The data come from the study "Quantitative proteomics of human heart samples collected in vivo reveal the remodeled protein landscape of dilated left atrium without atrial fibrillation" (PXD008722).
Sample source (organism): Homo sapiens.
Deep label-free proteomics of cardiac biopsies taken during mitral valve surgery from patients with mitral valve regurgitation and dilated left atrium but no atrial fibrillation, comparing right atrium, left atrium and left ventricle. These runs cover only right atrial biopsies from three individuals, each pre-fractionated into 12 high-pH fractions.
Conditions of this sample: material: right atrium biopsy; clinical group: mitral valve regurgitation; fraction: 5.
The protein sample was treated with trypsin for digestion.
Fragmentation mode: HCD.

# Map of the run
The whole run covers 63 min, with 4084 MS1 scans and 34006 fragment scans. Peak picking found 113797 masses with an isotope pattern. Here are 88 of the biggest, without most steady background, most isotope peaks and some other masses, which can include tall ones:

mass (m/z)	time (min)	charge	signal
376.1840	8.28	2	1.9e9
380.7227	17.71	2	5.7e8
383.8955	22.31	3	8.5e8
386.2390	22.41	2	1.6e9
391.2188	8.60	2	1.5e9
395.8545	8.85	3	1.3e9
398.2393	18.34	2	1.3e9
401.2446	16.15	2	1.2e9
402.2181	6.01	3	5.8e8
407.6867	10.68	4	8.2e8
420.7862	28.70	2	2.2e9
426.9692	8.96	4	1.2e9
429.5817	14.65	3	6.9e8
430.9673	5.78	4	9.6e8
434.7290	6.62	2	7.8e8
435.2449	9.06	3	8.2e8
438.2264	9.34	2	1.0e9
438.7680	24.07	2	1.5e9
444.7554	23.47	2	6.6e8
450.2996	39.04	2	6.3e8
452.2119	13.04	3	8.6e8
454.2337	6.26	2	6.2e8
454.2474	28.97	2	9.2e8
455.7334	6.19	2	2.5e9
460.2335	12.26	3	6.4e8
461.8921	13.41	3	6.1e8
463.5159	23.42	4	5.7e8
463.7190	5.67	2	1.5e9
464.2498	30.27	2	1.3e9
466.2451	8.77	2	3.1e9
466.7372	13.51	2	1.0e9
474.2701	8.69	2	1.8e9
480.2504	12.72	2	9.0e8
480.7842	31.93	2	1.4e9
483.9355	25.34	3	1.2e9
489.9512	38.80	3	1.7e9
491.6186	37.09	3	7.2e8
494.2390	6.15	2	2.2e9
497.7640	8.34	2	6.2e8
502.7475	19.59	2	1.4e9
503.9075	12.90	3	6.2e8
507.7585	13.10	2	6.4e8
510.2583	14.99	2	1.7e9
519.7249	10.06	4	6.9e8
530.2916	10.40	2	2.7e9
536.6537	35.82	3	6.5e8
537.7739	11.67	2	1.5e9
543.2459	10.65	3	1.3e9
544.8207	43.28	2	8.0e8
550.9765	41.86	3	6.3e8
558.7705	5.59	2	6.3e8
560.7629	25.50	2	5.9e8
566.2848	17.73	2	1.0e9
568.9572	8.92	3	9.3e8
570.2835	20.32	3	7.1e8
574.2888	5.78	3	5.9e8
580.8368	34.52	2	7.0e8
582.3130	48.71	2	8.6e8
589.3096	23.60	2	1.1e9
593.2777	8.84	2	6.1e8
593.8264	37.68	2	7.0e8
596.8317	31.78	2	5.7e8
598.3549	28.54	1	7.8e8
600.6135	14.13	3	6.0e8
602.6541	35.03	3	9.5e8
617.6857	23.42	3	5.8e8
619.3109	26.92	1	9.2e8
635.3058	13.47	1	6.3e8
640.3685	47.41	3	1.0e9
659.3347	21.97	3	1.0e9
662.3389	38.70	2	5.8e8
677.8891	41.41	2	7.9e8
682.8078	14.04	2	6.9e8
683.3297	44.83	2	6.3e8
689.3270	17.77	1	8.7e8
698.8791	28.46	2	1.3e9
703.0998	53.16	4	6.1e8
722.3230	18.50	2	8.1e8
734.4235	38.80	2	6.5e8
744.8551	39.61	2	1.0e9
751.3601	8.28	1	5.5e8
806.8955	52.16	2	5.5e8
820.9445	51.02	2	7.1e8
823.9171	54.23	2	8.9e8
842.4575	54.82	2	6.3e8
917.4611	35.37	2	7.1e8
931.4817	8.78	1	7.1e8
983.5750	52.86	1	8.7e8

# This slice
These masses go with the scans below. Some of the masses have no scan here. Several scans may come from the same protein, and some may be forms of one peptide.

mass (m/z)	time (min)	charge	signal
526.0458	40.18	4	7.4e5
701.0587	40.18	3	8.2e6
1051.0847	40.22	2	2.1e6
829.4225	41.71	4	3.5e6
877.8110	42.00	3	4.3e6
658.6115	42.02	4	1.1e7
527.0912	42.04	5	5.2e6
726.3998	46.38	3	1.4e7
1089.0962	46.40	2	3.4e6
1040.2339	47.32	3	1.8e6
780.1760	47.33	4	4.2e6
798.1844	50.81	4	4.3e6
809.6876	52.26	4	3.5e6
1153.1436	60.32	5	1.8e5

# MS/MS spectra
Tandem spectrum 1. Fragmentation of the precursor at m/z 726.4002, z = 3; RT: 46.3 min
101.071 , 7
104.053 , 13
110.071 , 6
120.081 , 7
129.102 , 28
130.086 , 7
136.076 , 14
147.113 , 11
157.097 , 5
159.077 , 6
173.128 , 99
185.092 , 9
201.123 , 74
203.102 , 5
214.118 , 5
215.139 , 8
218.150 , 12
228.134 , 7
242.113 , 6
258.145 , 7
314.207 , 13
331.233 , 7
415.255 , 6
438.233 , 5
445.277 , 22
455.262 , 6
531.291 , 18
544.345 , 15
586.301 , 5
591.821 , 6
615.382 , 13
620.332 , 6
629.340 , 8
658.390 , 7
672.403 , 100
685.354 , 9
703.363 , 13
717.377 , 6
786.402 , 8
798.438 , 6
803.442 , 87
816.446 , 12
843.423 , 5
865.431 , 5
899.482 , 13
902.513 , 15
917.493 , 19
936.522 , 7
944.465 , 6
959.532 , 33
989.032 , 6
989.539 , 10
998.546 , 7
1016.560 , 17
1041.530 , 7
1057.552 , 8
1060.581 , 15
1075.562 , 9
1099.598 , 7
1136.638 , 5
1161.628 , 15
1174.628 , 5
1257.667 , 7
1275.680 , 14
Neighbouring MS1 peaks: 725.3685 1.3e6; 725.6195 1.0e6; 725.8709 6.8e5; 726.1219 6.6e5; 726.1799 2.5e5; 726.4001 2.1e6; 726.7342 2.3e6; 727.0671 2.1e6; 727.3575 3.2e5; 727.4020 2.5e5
Putative peptide: TVLTGTKDTVTTGVMGAVNLAK 99%
From: Perilipin-4 (PLIN4, Q96Q06)
Assigned peaks:
- y1, 147.11
- y2, 218.15
- y3, 331.23
- y4, 445.28
- y5, 544.35
- y6, 615.38
- y7, 672.40
- y8, 803.44
- y9, 902.51
- y10, 959.53
- y11, 1060.58
- y12, 1161.63
- y20^2, 989.03
- b2, 201.12
- b3, 314.21
- b4, 415.26
- b8, 816.45
- b9, 917.49
- b10, 1016.56
- b13, 1275.68
- y1-H2O, 129.10
- y1-NH3, 130.09
- b8-H2O, 798.44
- b9-H2O, 899.48
- b10-H2O, 998.55
- b11-H2O, 1099.60
- b13-H2O, 1257.67
- b13-H2O^2, 629.34
- a2, 173.13
- internal GV, 157.10
- internal TG, 159.08
- internal TT-H2O, 185.09
- internal TT, 203.10
- internal VN, 214.12
- internal LT, 215.14
- internal NL, 228.13
- internal TGV, 258.15
- M immonium, 104.05
- y20^2 M+1, 989.54

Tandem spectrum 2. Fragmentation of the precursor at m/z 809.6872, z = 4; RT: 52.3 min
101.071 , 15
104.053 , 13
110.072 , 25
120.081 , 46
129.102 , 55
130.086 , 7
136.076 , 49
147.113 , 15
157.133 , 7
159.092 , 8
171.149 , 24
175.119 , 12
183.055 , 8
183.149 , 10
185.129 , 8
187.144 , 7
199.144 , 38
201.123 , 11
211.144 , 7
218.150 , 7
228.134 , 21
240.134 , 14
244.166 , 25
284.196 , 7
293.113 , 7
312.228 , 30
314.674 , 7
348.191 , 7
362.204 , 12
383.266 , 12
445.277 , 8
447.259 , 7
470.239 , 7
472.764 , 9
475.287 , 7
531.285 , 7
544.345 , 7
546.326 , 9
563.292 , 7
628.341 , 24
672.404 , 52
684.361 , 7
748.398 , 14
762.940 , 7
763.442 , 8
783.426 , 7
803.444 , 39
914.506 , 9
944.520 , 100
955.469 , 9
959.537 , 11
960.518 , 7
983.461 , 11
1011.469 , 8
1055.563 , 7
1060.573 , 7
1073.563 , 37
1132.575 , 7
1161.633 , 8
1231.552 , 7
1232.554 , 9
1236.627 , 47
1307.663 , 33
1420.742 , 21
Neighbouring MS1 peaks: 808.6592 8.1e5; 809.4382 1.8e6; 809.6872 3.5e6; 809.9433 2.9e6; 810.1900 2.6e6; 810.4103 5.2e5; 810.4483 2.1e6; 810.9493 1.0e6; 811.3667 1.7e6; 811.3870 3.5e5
Putative peptide: GTVQAGVDTTKTVLTGTKDTVTTGVMGAVNLAK selected as M+1 90%
From: Perilipin-4 (PLIN4, Q96Q06)
Assigned peaks:
- y1, 147.11
- y2, 218.15
- y4, 445.28
- y5, 544.35
- y7, 672.40
- y8, 803.44
- y10, 959.54
- y11, 1060.57
- y12, 1161.63
- y1-H2O, 129.10
- y1-NH3, 130.09
- y2-NH3, 201.12
- b3-H2O, 240.13
- Q immonium, 101.07
- M immonium, 104.05

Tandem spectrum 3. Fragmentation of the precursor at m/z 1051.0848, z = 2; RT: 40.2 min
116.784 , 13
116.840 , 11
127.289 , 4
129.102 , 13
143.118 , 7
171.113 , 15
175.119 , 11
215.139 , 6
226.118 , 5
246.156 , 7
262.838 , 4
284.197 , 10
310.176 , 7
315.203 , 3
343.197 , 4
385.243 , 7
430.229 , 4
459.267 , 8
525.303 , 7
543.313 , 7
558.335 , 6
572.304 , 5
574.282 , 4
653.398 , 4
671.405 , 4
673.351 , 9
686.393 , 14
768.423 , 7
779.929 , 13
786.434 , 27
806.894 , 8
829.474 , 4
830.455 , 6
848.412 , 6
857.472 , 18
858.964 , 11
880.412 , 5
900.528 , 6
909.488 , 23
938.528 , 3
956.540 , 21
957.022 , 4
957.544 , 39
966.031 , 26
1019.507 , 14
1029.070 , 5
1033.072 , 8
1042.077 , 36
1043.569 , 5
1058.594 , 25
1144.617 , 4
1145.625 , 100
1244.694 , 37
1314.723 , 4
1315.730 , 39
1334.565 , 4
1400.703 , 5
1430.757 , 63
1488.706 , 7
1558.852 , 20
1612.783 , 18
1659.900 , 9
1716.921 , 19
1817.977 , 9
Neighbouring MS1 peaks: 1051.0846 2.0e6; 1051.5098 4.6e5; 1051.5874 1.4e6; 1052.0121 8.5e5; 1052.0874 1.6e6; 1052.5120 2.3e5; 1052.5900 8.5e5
Putative peptide: AVLTGTKDAVSTGLTGAVNVAR 99%
From: Perilipin-4 (PLIN4, Q96Q06)
Assigned peaks:
- y1, 175.12
- y2, 246.16
- y4, 459.27
- y5, 558.34
- y7, 686.39
- y9, 900.53
- y10, 957.54
- y11, 1058.59
- y12, 1145.63
- y13, 1244.69
- y14, 1315.73
- y15, 1430.76
- y16, 1558.85
- y16^2, 779.93
- y17, 1659.90
- y17^2, 830.46
- y18, 1716.92
- y18^2, 858.96
- y19, 1817.98
- y19^2, 909.49
- y20^2, 966.03
- b2, 171.11
- b3, 284.20
- b4, 385.24
- b6, 543.31
- b7, 671.41
- b8, 786.43
- b9, 857.47
- b10, 956.54
- b11, 1043.57
- b12, 1144.62
- b14, 1314.72
- y20-H2O^2, 957.02
- b6-H2O, 525.30
- b7-H2O, 653.40
- b8-H2O, 768.42
- b10-H2O, 938.53
- a2, 143.12
- a9, 829.47
- p-H2O^2, 1042.08
- internal LT, 215.14
- internal LTGA, 343.20

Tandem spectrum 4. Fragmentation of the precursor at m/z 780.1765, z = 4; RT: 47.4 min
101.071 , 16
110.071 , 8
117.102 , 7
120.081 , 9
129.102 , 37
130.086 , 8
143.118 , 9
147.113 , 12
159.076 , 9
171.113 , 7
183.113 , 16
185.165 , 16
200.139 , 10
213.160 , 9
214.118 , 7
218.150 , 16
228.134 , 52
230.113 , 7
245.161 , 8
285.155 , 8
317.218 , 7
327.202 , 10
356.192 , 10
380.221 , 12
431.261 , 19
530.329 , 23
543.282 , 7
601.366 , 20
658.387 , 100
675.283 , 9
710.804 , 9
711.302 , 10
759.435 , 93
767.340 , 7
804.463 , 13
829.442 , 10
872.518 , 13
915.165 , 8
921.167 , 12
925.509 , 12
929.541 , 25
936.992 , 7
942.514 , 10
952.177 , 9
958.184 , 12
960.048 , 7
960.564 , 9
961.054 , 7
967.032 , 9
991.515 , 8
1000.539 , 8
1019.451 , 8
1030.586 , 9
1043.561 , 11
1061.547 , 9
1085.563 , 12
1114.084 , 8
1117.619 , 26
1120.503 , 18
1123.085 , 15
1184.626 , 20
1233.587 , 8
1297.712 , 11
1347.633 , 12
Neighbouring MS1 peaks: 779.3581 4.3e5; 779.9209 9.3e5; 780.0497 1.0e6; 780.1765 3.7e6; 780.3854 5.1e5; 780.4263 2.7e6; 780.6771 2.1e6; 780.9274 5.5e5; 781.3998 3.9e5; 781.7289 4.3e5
Putative peptide: GAVQGGLDTSKAVLTGTKDTVSTGLTGAVNVAK selected as M+1 99%
From: Perilipin-4 (PLIN4, Q96Q06)
Assigned peaks:
- y1, 147.11
- y2, 218.15
- y3, 317.22
- y4, 431.26
- y5, 530.33
- y6, 601.37
- y7, 658.39
- y8, 759.44
- y8^2, 380.22
- y9, 872.52
- y10, 929.54
- y11, 1030.59
- y12, 1117.62
- y20^2, 967.03
- y29^3, 921.17
- b3, 228.13
- b4, 356.19
- b12, 1085.56
- b12^2, 543.28
- b13, 1184.63
- b14, 1297.71
- b21^2, 1000.54
- b24^2, 1123.09
- y1-H2O, 129.10
- y1-NH3, 130.09
- b24-H2O^2, 1114.08
- a2, 101.07
- a3, 200.14
- internal AV-CO, 143.12
- internal TG, 159.08
- internal AV, 171.11
- internal VL-CO, 185.17
- internal VL, 213.16
- internal VN, 214.12
- internal TGA, 230.11
- internal VQG, 285.16

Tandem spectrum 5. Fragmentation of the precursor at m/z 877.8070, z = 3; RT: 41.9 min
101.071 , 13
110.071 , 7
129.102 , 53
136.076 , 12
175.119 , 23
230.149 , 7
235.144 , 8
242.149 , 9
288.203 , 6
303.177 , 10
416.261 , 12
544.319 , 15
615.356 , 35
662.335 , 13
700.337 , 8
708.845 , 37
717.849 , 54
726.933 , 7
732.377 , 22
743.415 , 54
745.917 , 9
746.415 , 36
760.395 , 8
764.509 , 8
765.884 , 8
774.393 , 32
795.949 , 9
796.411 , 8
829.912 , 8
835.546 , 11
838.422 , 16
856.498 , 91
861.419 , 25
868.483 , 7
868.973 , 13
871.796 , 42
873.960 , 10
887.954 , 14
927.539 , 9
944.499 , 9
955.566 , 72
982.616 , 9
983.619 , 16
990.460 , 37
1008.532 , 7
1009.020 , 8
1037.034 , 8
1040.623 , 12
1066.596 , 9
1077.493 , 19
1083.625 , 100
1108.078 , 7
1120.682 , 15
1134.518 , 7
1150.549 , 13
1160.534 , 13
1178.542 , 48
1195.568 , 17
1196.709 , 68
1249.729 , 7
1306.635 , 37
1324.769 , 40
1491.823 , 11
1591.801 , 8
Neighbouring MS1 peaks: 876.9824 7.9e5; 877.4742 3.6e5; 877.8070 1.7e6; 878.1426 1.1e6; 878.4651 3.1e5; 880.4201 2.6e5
Putative peptide: AYRNQVEESTKQIQVLQAQLQR selected as M+1 99%
From: Sarcolemmal membrane-associated protein (SLMAP, Q14BN4)
Assigned peaks:
- y1, 175.12
- y2, 303.18
- y3, 416.26
- y4, 544.32
- y5, 615.36
- y6, 743.42
- y7, 856.50
- y8, 955.57
- y9, 1083.63
- y10, 1196.71
- y11, 1324.77
- y12^2, 726.93
- b6, 732.38
- b7, 861.42
- b8, 990.46
- b9, 1077.49
- b10, 1178.54
- b11, 1306.64
- b12^2, 717.85
- b13^2, 774.39
- b14^2, 838.42
- b15^2, 887.95
- b16^2, 944.50
- b17^2, 1008.53
- b19^2, 1108.08
- y9-NH3, 1066.60
- b10-H2O, 1160.53
- b12-H2O^2, 708.85
- b13-NH3^2, 765.88
- b14-NH3^2, 829.91
- a10, 1150.55
- p-NH3^3, 871.80
- internal TK, 230.15
- internal QI, 242.15
- Q immonium, 101.07
- Y immonium, 136.08

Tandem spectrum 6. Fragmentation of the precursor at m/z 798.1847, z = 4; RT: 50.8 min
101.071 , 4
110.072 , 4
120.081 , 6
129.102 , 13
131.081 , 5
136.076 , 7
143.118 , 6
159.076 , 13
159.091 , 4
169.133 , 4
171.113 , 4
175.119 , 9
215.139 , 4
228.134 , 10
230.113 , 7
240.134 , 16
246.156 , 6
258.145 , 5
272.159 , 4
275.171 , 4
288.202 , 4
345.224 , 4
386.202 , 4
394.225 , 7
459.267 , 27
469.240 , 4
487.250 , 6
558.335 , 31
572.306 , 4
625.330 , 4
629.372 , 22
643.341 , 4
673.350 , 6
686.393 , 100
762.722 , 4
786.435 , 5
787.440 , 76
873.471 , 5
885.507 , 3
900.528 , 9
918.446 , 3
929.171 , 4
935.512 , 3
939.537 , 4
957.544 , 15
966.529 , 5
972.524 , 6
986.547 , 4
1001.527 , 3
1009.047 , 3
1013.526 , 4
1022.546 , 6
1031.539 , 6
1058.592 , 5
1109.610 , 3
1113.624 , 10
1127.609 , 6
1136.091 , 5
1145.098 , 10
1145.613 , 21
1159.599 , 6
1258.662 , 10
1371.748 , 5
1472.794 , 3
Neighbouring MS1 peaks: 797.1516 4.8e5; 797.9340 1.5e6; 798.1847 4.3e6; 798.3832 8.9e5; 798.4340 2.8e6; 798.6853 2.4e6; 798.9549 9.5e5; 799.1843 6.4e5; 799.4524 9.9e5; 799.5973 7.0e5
Putative peptide: GTVQTGVETSKAVLTGTKDAVSTGLTGAVNVAR selected as M+1 99%
From: Perilipin-4 (PLIN4, Q96Q06)
Assigned peaks:
- y1, 175.12
- y2, 246.16
- y3, 345.22
- y4, 459.27
- y5, 558.34
- y6, 629.37
- y7, 686.39
- y8, 787.44
- y8^2, 394.23
- y9, 900.53
- y10, 957.54
- y11, 1058.59
- b2, 159.08
- b3, 258.15
- b4, 386.20
- b5, 487.25
- b7, 643.34
- b12, 1159.60
- b13, 1258.66
- b14, 1371.75
- b15, 1472.79
- b19^3, 625.33
- b21^2, 1022.55
- b24^2, 1145.10
- y10-H2O, 939.54
- y12-H2O, 1127.61
- b3-H2O, 240.13
- b5-H2O, 469.24
- b24-H2O^2, 1136.09
- a2, 131.08
- internal AV-CO, 143.12
- internal AV, 171.11
- internal LT, 215.14
- internal VQ, 228.13
- internal QT, 230.11
- internal LTG, 272.16
- Q immonium, 101.07

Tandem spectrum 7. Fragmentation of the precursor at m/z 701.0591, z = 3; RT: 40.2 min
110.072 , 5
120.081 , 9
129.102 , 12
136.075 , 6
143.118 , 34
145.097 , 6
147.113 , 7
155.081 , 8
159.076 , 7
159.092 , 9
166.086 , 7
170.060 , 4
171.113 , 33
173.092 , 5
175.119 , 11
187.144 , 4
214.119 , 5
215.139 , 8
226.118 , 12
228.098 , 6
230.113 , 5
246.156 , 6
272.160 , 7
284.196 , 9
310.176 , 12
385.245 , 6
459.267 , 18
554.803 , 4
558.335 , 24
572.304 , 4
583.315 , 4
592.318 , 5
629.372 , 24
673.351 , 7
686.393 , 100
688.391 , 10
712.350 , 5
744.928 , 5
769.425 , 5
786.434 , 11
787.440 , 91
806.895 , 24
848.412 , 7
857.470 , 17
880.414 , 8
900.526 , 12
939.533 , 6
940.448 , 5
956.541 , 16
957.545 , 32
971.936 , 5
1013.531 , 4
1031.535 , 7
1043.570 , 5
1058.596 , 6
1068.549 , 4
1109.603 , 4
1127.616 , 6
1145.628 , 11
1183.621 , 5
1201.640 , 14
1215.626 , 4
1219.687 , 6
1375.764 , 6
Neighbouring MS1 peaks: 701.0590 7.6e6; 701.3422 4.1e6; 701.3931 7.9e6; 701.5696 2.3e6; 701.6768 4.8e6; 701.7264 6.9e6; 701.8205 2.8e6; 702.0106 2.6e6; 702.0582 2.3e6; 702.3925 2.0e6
The same neutral mass as scan 3, at another charge and at about the same time. Recurring here: scan 3's y2, y4, y5, y7, y9, y10, y11 and y12.
Putative peptide: AVLTGTKDAVSTGLTGAVNVAR 99%
From: Perilipin-4 (PLIN4, Q96Q06)
Assigned peaks:
- y1, 175.12
- y2, 246.16
- y4, 459.27
- y5, 558.34
- y6, 629.37
- y7, 686.39
- y8, 787.44
- y9, 900.53
- y10, 957.55
- y11, 1058.60
- y12, 1145.63
- b2, 171.11
- b3, 284.20
- b4, 385.25
- b8, 786.43
- b9, 857.47
- b10, 956.54
- b11, 1043.57
- b13, 1201.64
- y8-H2O, 769.43
- b13-H2O, 1183.62
- b13-H2O^2, 592.32
- a2, 143.12
- internal TG, 159.08
- internal LT-CO, 187.14
- internal VN, 214.12
- internal LT, 215.14
- internal TGA, 230.11
- internal LTG, 272.16

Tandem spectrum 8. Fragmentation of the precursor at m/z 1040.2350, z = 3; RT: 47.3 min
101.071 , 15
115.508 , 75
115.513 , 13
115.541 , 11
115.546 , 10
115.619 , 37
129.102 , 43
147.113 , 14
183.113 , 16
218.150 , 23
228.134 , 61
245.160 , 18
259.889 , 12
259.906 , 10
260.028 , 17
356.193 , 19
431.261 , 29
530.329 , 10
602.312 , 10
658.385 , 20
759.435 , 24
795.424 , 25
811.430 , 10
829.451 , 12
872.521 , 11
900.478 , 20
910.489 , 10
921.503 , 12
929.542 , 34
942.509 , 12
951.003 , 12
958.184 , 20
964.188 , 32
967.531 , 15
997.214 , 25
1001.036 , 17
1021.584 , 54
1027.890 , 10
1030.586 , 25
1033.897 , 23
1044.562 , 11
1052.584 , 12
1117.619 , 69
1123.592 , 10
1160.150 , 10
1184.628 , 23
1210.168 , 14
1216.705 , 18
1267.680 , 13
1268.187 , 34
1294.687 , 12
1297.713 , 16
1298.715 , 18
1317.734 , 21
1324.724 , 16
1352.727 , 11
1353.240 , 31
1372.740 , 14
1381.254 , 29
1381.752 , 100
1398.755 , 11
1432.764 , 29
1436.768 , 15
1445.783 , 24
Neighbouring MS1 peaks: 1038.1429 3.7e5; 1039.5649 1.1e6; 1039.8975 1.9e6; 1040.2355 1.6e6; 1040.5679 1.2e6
Putative peptide: GAVQGGLDTSKAVLTGTKDTVSTGLTGAVNVAK selected as M+2 99%
From: Perilipin-4 (PLIN4, Q96Q06)
Assigned peaks:
- y1, 147.11
- y2, 218.15
- y4, 431.26
- y5, 530.33
- y7, 658.39
- y8, 759.44
- y9, 872.52
- y10, 929.54
- y11, 1030.59
- y12, 1117.62
- y14, 1317.73
- y15, 1432.76
- y19^2, 910.49
- y25^2, 1210.17
- y26^2, 1267.68
- y28^2, 1352.73
- y29^2, 1381.25
- b3, 228.13
- b4, 356.19
- b13, 1184.63
- b14, 1297.71
- b15, 1398.76
- b19^2, 900.48
- b20^2, 951.00
- y1-H2O, 129.10
- y29-NH3^2, 1372.74
- y30-NH3^2, 1436.77
- a2, 101.07
- p-NH3^3, 1033.90
- y26^2 M+1, 1268.19
- b14 M+1, 1298.72
- y28^2 M+1, 1353.24
- y29^2 M+1, 1381.75

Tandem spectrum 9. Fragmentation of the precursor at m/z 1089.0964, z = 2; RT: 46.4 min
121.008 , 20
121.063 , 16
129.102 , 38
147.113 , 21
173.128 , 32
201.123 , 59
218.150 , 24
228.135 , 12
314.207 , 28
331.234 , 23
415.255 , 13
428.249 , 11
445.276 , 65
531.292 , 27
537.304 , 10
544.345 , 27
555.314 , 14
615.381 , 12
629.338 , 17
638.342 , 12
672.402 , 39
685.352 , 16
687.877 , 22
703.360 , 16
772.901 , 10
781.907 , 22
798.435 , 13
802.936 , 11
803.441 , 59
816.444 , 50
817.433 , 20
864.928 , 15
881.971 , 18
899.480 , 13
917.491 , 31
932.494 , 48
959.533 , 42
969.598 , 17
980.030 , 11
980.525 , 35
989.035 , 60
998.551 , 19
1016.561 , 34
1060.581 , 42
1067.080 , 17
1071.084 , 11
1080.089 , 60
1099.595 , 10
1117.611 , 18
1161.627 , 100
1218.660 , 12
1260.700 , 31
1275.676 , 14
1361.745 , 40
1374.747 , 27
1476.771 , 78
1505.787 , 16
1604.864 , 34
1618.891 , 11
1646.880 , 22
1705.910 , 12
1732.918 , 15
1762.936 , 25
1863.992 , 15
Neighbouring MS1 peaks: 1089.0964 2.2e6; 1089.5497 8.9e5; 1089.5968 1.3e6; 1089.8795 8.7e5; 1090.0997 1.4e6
The same neutral mass as scan 1, in a different charge state and at about the same time. Shared peaks include scan 1's y5, y6, y7, y8, y10, y11, y12 and y20^2.
Putative peptide: TVLTGTKDTVTTGVMGAVNLAK 99%
From: Perilipin-4 (PLIN4, Q96Q06)
Assigned peaks:
- y1, 147.11
- y2, 218.15
- y3, 331.23
- y4, 445.28
- y5, 544.35
- y6, 615.38
- y7, 672.40
- y8, 803.44
- y10, 959.53
- y11, 1060.58
- y12, 1161.63
- y13, 1260.70
- y14, 1361.75
- y15, 1476.77
- y16, 1604.86
- y16^2, 802.94
- y17, 1705.91
- y18, 1762.94
- y18^2, 881.97
- y19, 1863.99
- y19^2, 932.49
- y20^2, 989.04
- b2, 201.12
- b3, 314.21
- b4, 415.26
- b8, 816.44
- b9, 917.49
- b10, 1016.56
- b11, 1117.61
- b12, 1218.66
- b13, 1275.68
- b13^2, 638.34
- b14, 1374.75
- b14^2, 687.88
- b15, 1505.79
- b16^2, 781.91
- b17^2, 817.43
- b18, 1732.92
- b20^2, 980.53
- y1-H2O, 129.10
- y4-NH3, 428.25
- y20-H2O^2, 980.03
- b6-H2O, 555.31
- b8-H2O, 798.44
- b9-H2O, 899.48
- b10-H2O, 998.55
- b11-H2O, 1099.60
- b13-H2O^2, 629.34
- b16-H2O^2, 772.90
- a2, 173.13
- p-H2O^2, 1080.09
- internal NL, 228.14

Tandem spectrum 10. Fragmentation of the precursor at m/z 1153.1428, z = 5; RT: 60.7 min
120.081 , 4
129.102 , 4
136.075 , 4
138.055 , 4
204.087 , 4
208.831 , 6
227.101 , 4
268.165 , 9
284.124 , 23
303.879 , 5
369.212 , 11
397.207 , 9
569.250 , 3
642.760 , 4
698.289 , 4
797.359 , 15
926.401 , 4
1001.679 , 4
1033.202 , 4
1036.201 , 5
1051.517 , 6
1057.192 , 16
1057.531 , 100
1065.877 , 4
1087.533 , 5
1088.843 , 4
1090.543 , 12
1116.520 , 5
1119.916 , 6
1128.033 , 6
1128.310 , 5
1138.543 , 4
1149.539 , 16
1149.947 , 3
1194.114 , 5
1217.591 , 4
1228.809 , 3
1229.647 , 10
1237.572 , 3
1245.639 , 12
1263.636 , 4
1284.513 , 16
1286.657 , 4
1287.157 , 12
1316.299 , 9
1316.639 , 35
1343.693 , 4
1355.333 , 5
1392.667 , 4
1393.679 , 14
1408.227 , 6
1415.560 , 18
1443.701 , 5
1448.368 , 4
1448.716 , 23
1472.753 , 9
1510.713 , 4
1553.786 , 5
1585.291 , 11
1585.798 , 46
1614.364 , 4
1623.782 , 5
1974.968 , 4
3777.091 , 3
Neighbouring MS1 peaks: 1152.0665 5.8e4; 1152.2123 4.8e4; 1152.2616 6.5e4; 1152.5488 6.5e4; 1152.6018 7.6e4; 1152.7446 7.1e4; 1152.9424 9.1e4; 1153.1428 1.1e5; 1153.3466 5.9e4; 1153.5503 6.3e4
Putative peptide: none found

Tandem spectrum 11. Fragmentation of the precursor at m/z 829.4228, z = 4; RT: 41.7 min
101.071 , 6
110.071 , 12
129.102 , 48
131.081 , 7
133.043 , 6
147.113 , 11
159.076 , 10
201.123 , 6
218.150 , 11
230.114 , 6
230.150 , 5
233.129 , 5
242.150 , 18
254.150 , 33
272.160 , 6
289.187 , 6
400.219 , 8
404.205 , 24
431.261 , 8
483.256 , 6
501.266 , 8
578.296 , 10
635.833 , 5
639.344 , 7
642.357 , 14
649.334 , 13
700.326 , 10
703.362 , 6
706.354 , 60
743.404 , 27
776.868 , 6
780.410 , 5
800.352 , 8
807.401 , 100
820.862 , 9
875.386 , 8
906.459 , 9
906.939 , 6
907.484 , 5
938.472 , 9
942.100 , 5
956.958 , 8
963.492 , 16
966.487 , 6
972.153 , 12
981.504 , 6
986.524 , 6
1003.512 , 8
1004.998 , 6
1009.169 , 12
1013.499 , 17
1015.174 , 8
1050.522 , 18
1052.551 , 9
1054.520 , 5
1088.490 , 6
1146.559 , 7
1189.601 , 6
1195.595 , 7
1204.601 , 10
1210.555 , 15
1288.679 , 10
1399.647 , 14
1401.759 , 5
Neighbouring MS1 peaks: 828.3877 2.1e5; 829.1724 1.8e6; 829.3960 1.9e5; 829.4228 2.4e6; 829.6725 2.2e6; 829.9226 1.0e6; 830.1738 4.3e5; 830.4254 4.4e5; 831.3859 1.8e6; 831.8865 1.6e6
Putative peptide: GTIQTGVDTSKTVLTGTKDTVC[+57.0215]SGVTGAM[+15.9949]NVAK selected as M+1 99%
From: Perilipin-4 (PLIN4, Q96Q06)
Assigned peaks:
- y1, 147.11
- y2, 218.15
- y4, 431.26
- y5, 578.30
- y6, 649.33
- y7, 706.35
- y8, 807.40
- y8^2, 404.21
- y10, 963.49
- y11, 1050.52
- y12, 1210.56
- y19^2, 956.96
- y20^2, 1013.50
- y28^3, 938.47
- y29^3, 972.15
- b2, 159.08
- b3, 272.16
- b4, 400.22
- b5, 501.27
- b12, 1189.60
- b13, 1288.68
- b14, 1401.76
- b16^2, 780.41
- b21^2, 1052.55
- b24^2, 1204.60
- y1-H2O, 129.10
- y2-NH3, 201.12
- y7-CH4SO, 642.36
- y8-CH4SO, 743.40
- y11-CH4SO, 986.52
- y12-CH4SO, 1146.56
- y20-CH4SO^2, 981.50
- y21-NH3^2, 1054.52
- b3-H2O, 254.15
- b5-H2O, 483.26
- b7-H2O, 639.34
- b13-H2O^2, 635.83
- b24-H2O^2, 1195.60
- a2, 131.08
- internal QT, 230.11
- internal KT, 230.15
- internal IQ, 242.15
- Q immonium, 101.07
- C(cam) immonium, 133.04

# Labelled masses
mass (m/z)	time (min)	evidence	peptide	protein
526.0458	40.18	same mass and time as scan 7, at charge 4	AVLTGTKDAVSTGLTGAVNVAR	PLIN4
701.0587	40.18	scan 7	AVLTGTKDAVSTGLTGAVNVAR	PLIN4
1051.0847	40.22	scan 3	AVLTGTKDAVSTGLTGAVNVAR	PLIN4
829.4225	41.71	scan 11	GTIQTGVDTSKTVLTGTKDTVC[+57.0215]SGVTGAM[+15.9949]NVAK selected as M+1	PLIN4
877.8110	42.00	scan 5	AYRNQVEESTKQIQVLQAQLQR selected as M+1	SLMAP
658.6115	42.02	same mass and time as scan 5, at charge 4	AYRNQVEESTKQIQVLQAQLQR selected as M+1	SLMAP
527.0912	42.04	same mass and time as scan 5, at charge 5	AYRNQVEESTKQIQVLQAQLQR selected as M+1	SLMAP
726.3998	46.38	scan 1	TVLTGTKDTVTTGVMGAVNLAK	PLIN4
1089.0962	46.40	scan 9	TVLTGTKDTVTTGVMGAVNLAK	PLIN4
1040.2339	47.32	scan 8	GAVQGGLDTSKAVLTGTKDTVSTGLTGAVNVAK selected as M+2	PLIN4
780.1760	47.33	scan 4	GAVQGGLDTSKAVLTGTKDTVSTGLTGAVNVAK selected as M+1	PLIN4
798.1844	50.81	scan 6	GTVQTGVETSKAVLTGTKDAVSTGLTGAVNVAR selected as M+1	PLIN4
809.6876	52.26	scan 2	GTVQAGVDTTKTVLTGTKDTVTTGVMGAVNLAK selected as M+1	PLIN4
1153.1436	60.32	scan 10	no label	-

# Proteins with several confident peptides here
- Scans 1, 2, 3, 4, 6, 7, 8, 9 and 11: 6 peptides of Perilipin-4 (PLIN4, Q96Q06). These scans cover residues 152-250 and 284-316 of its 1371 residues.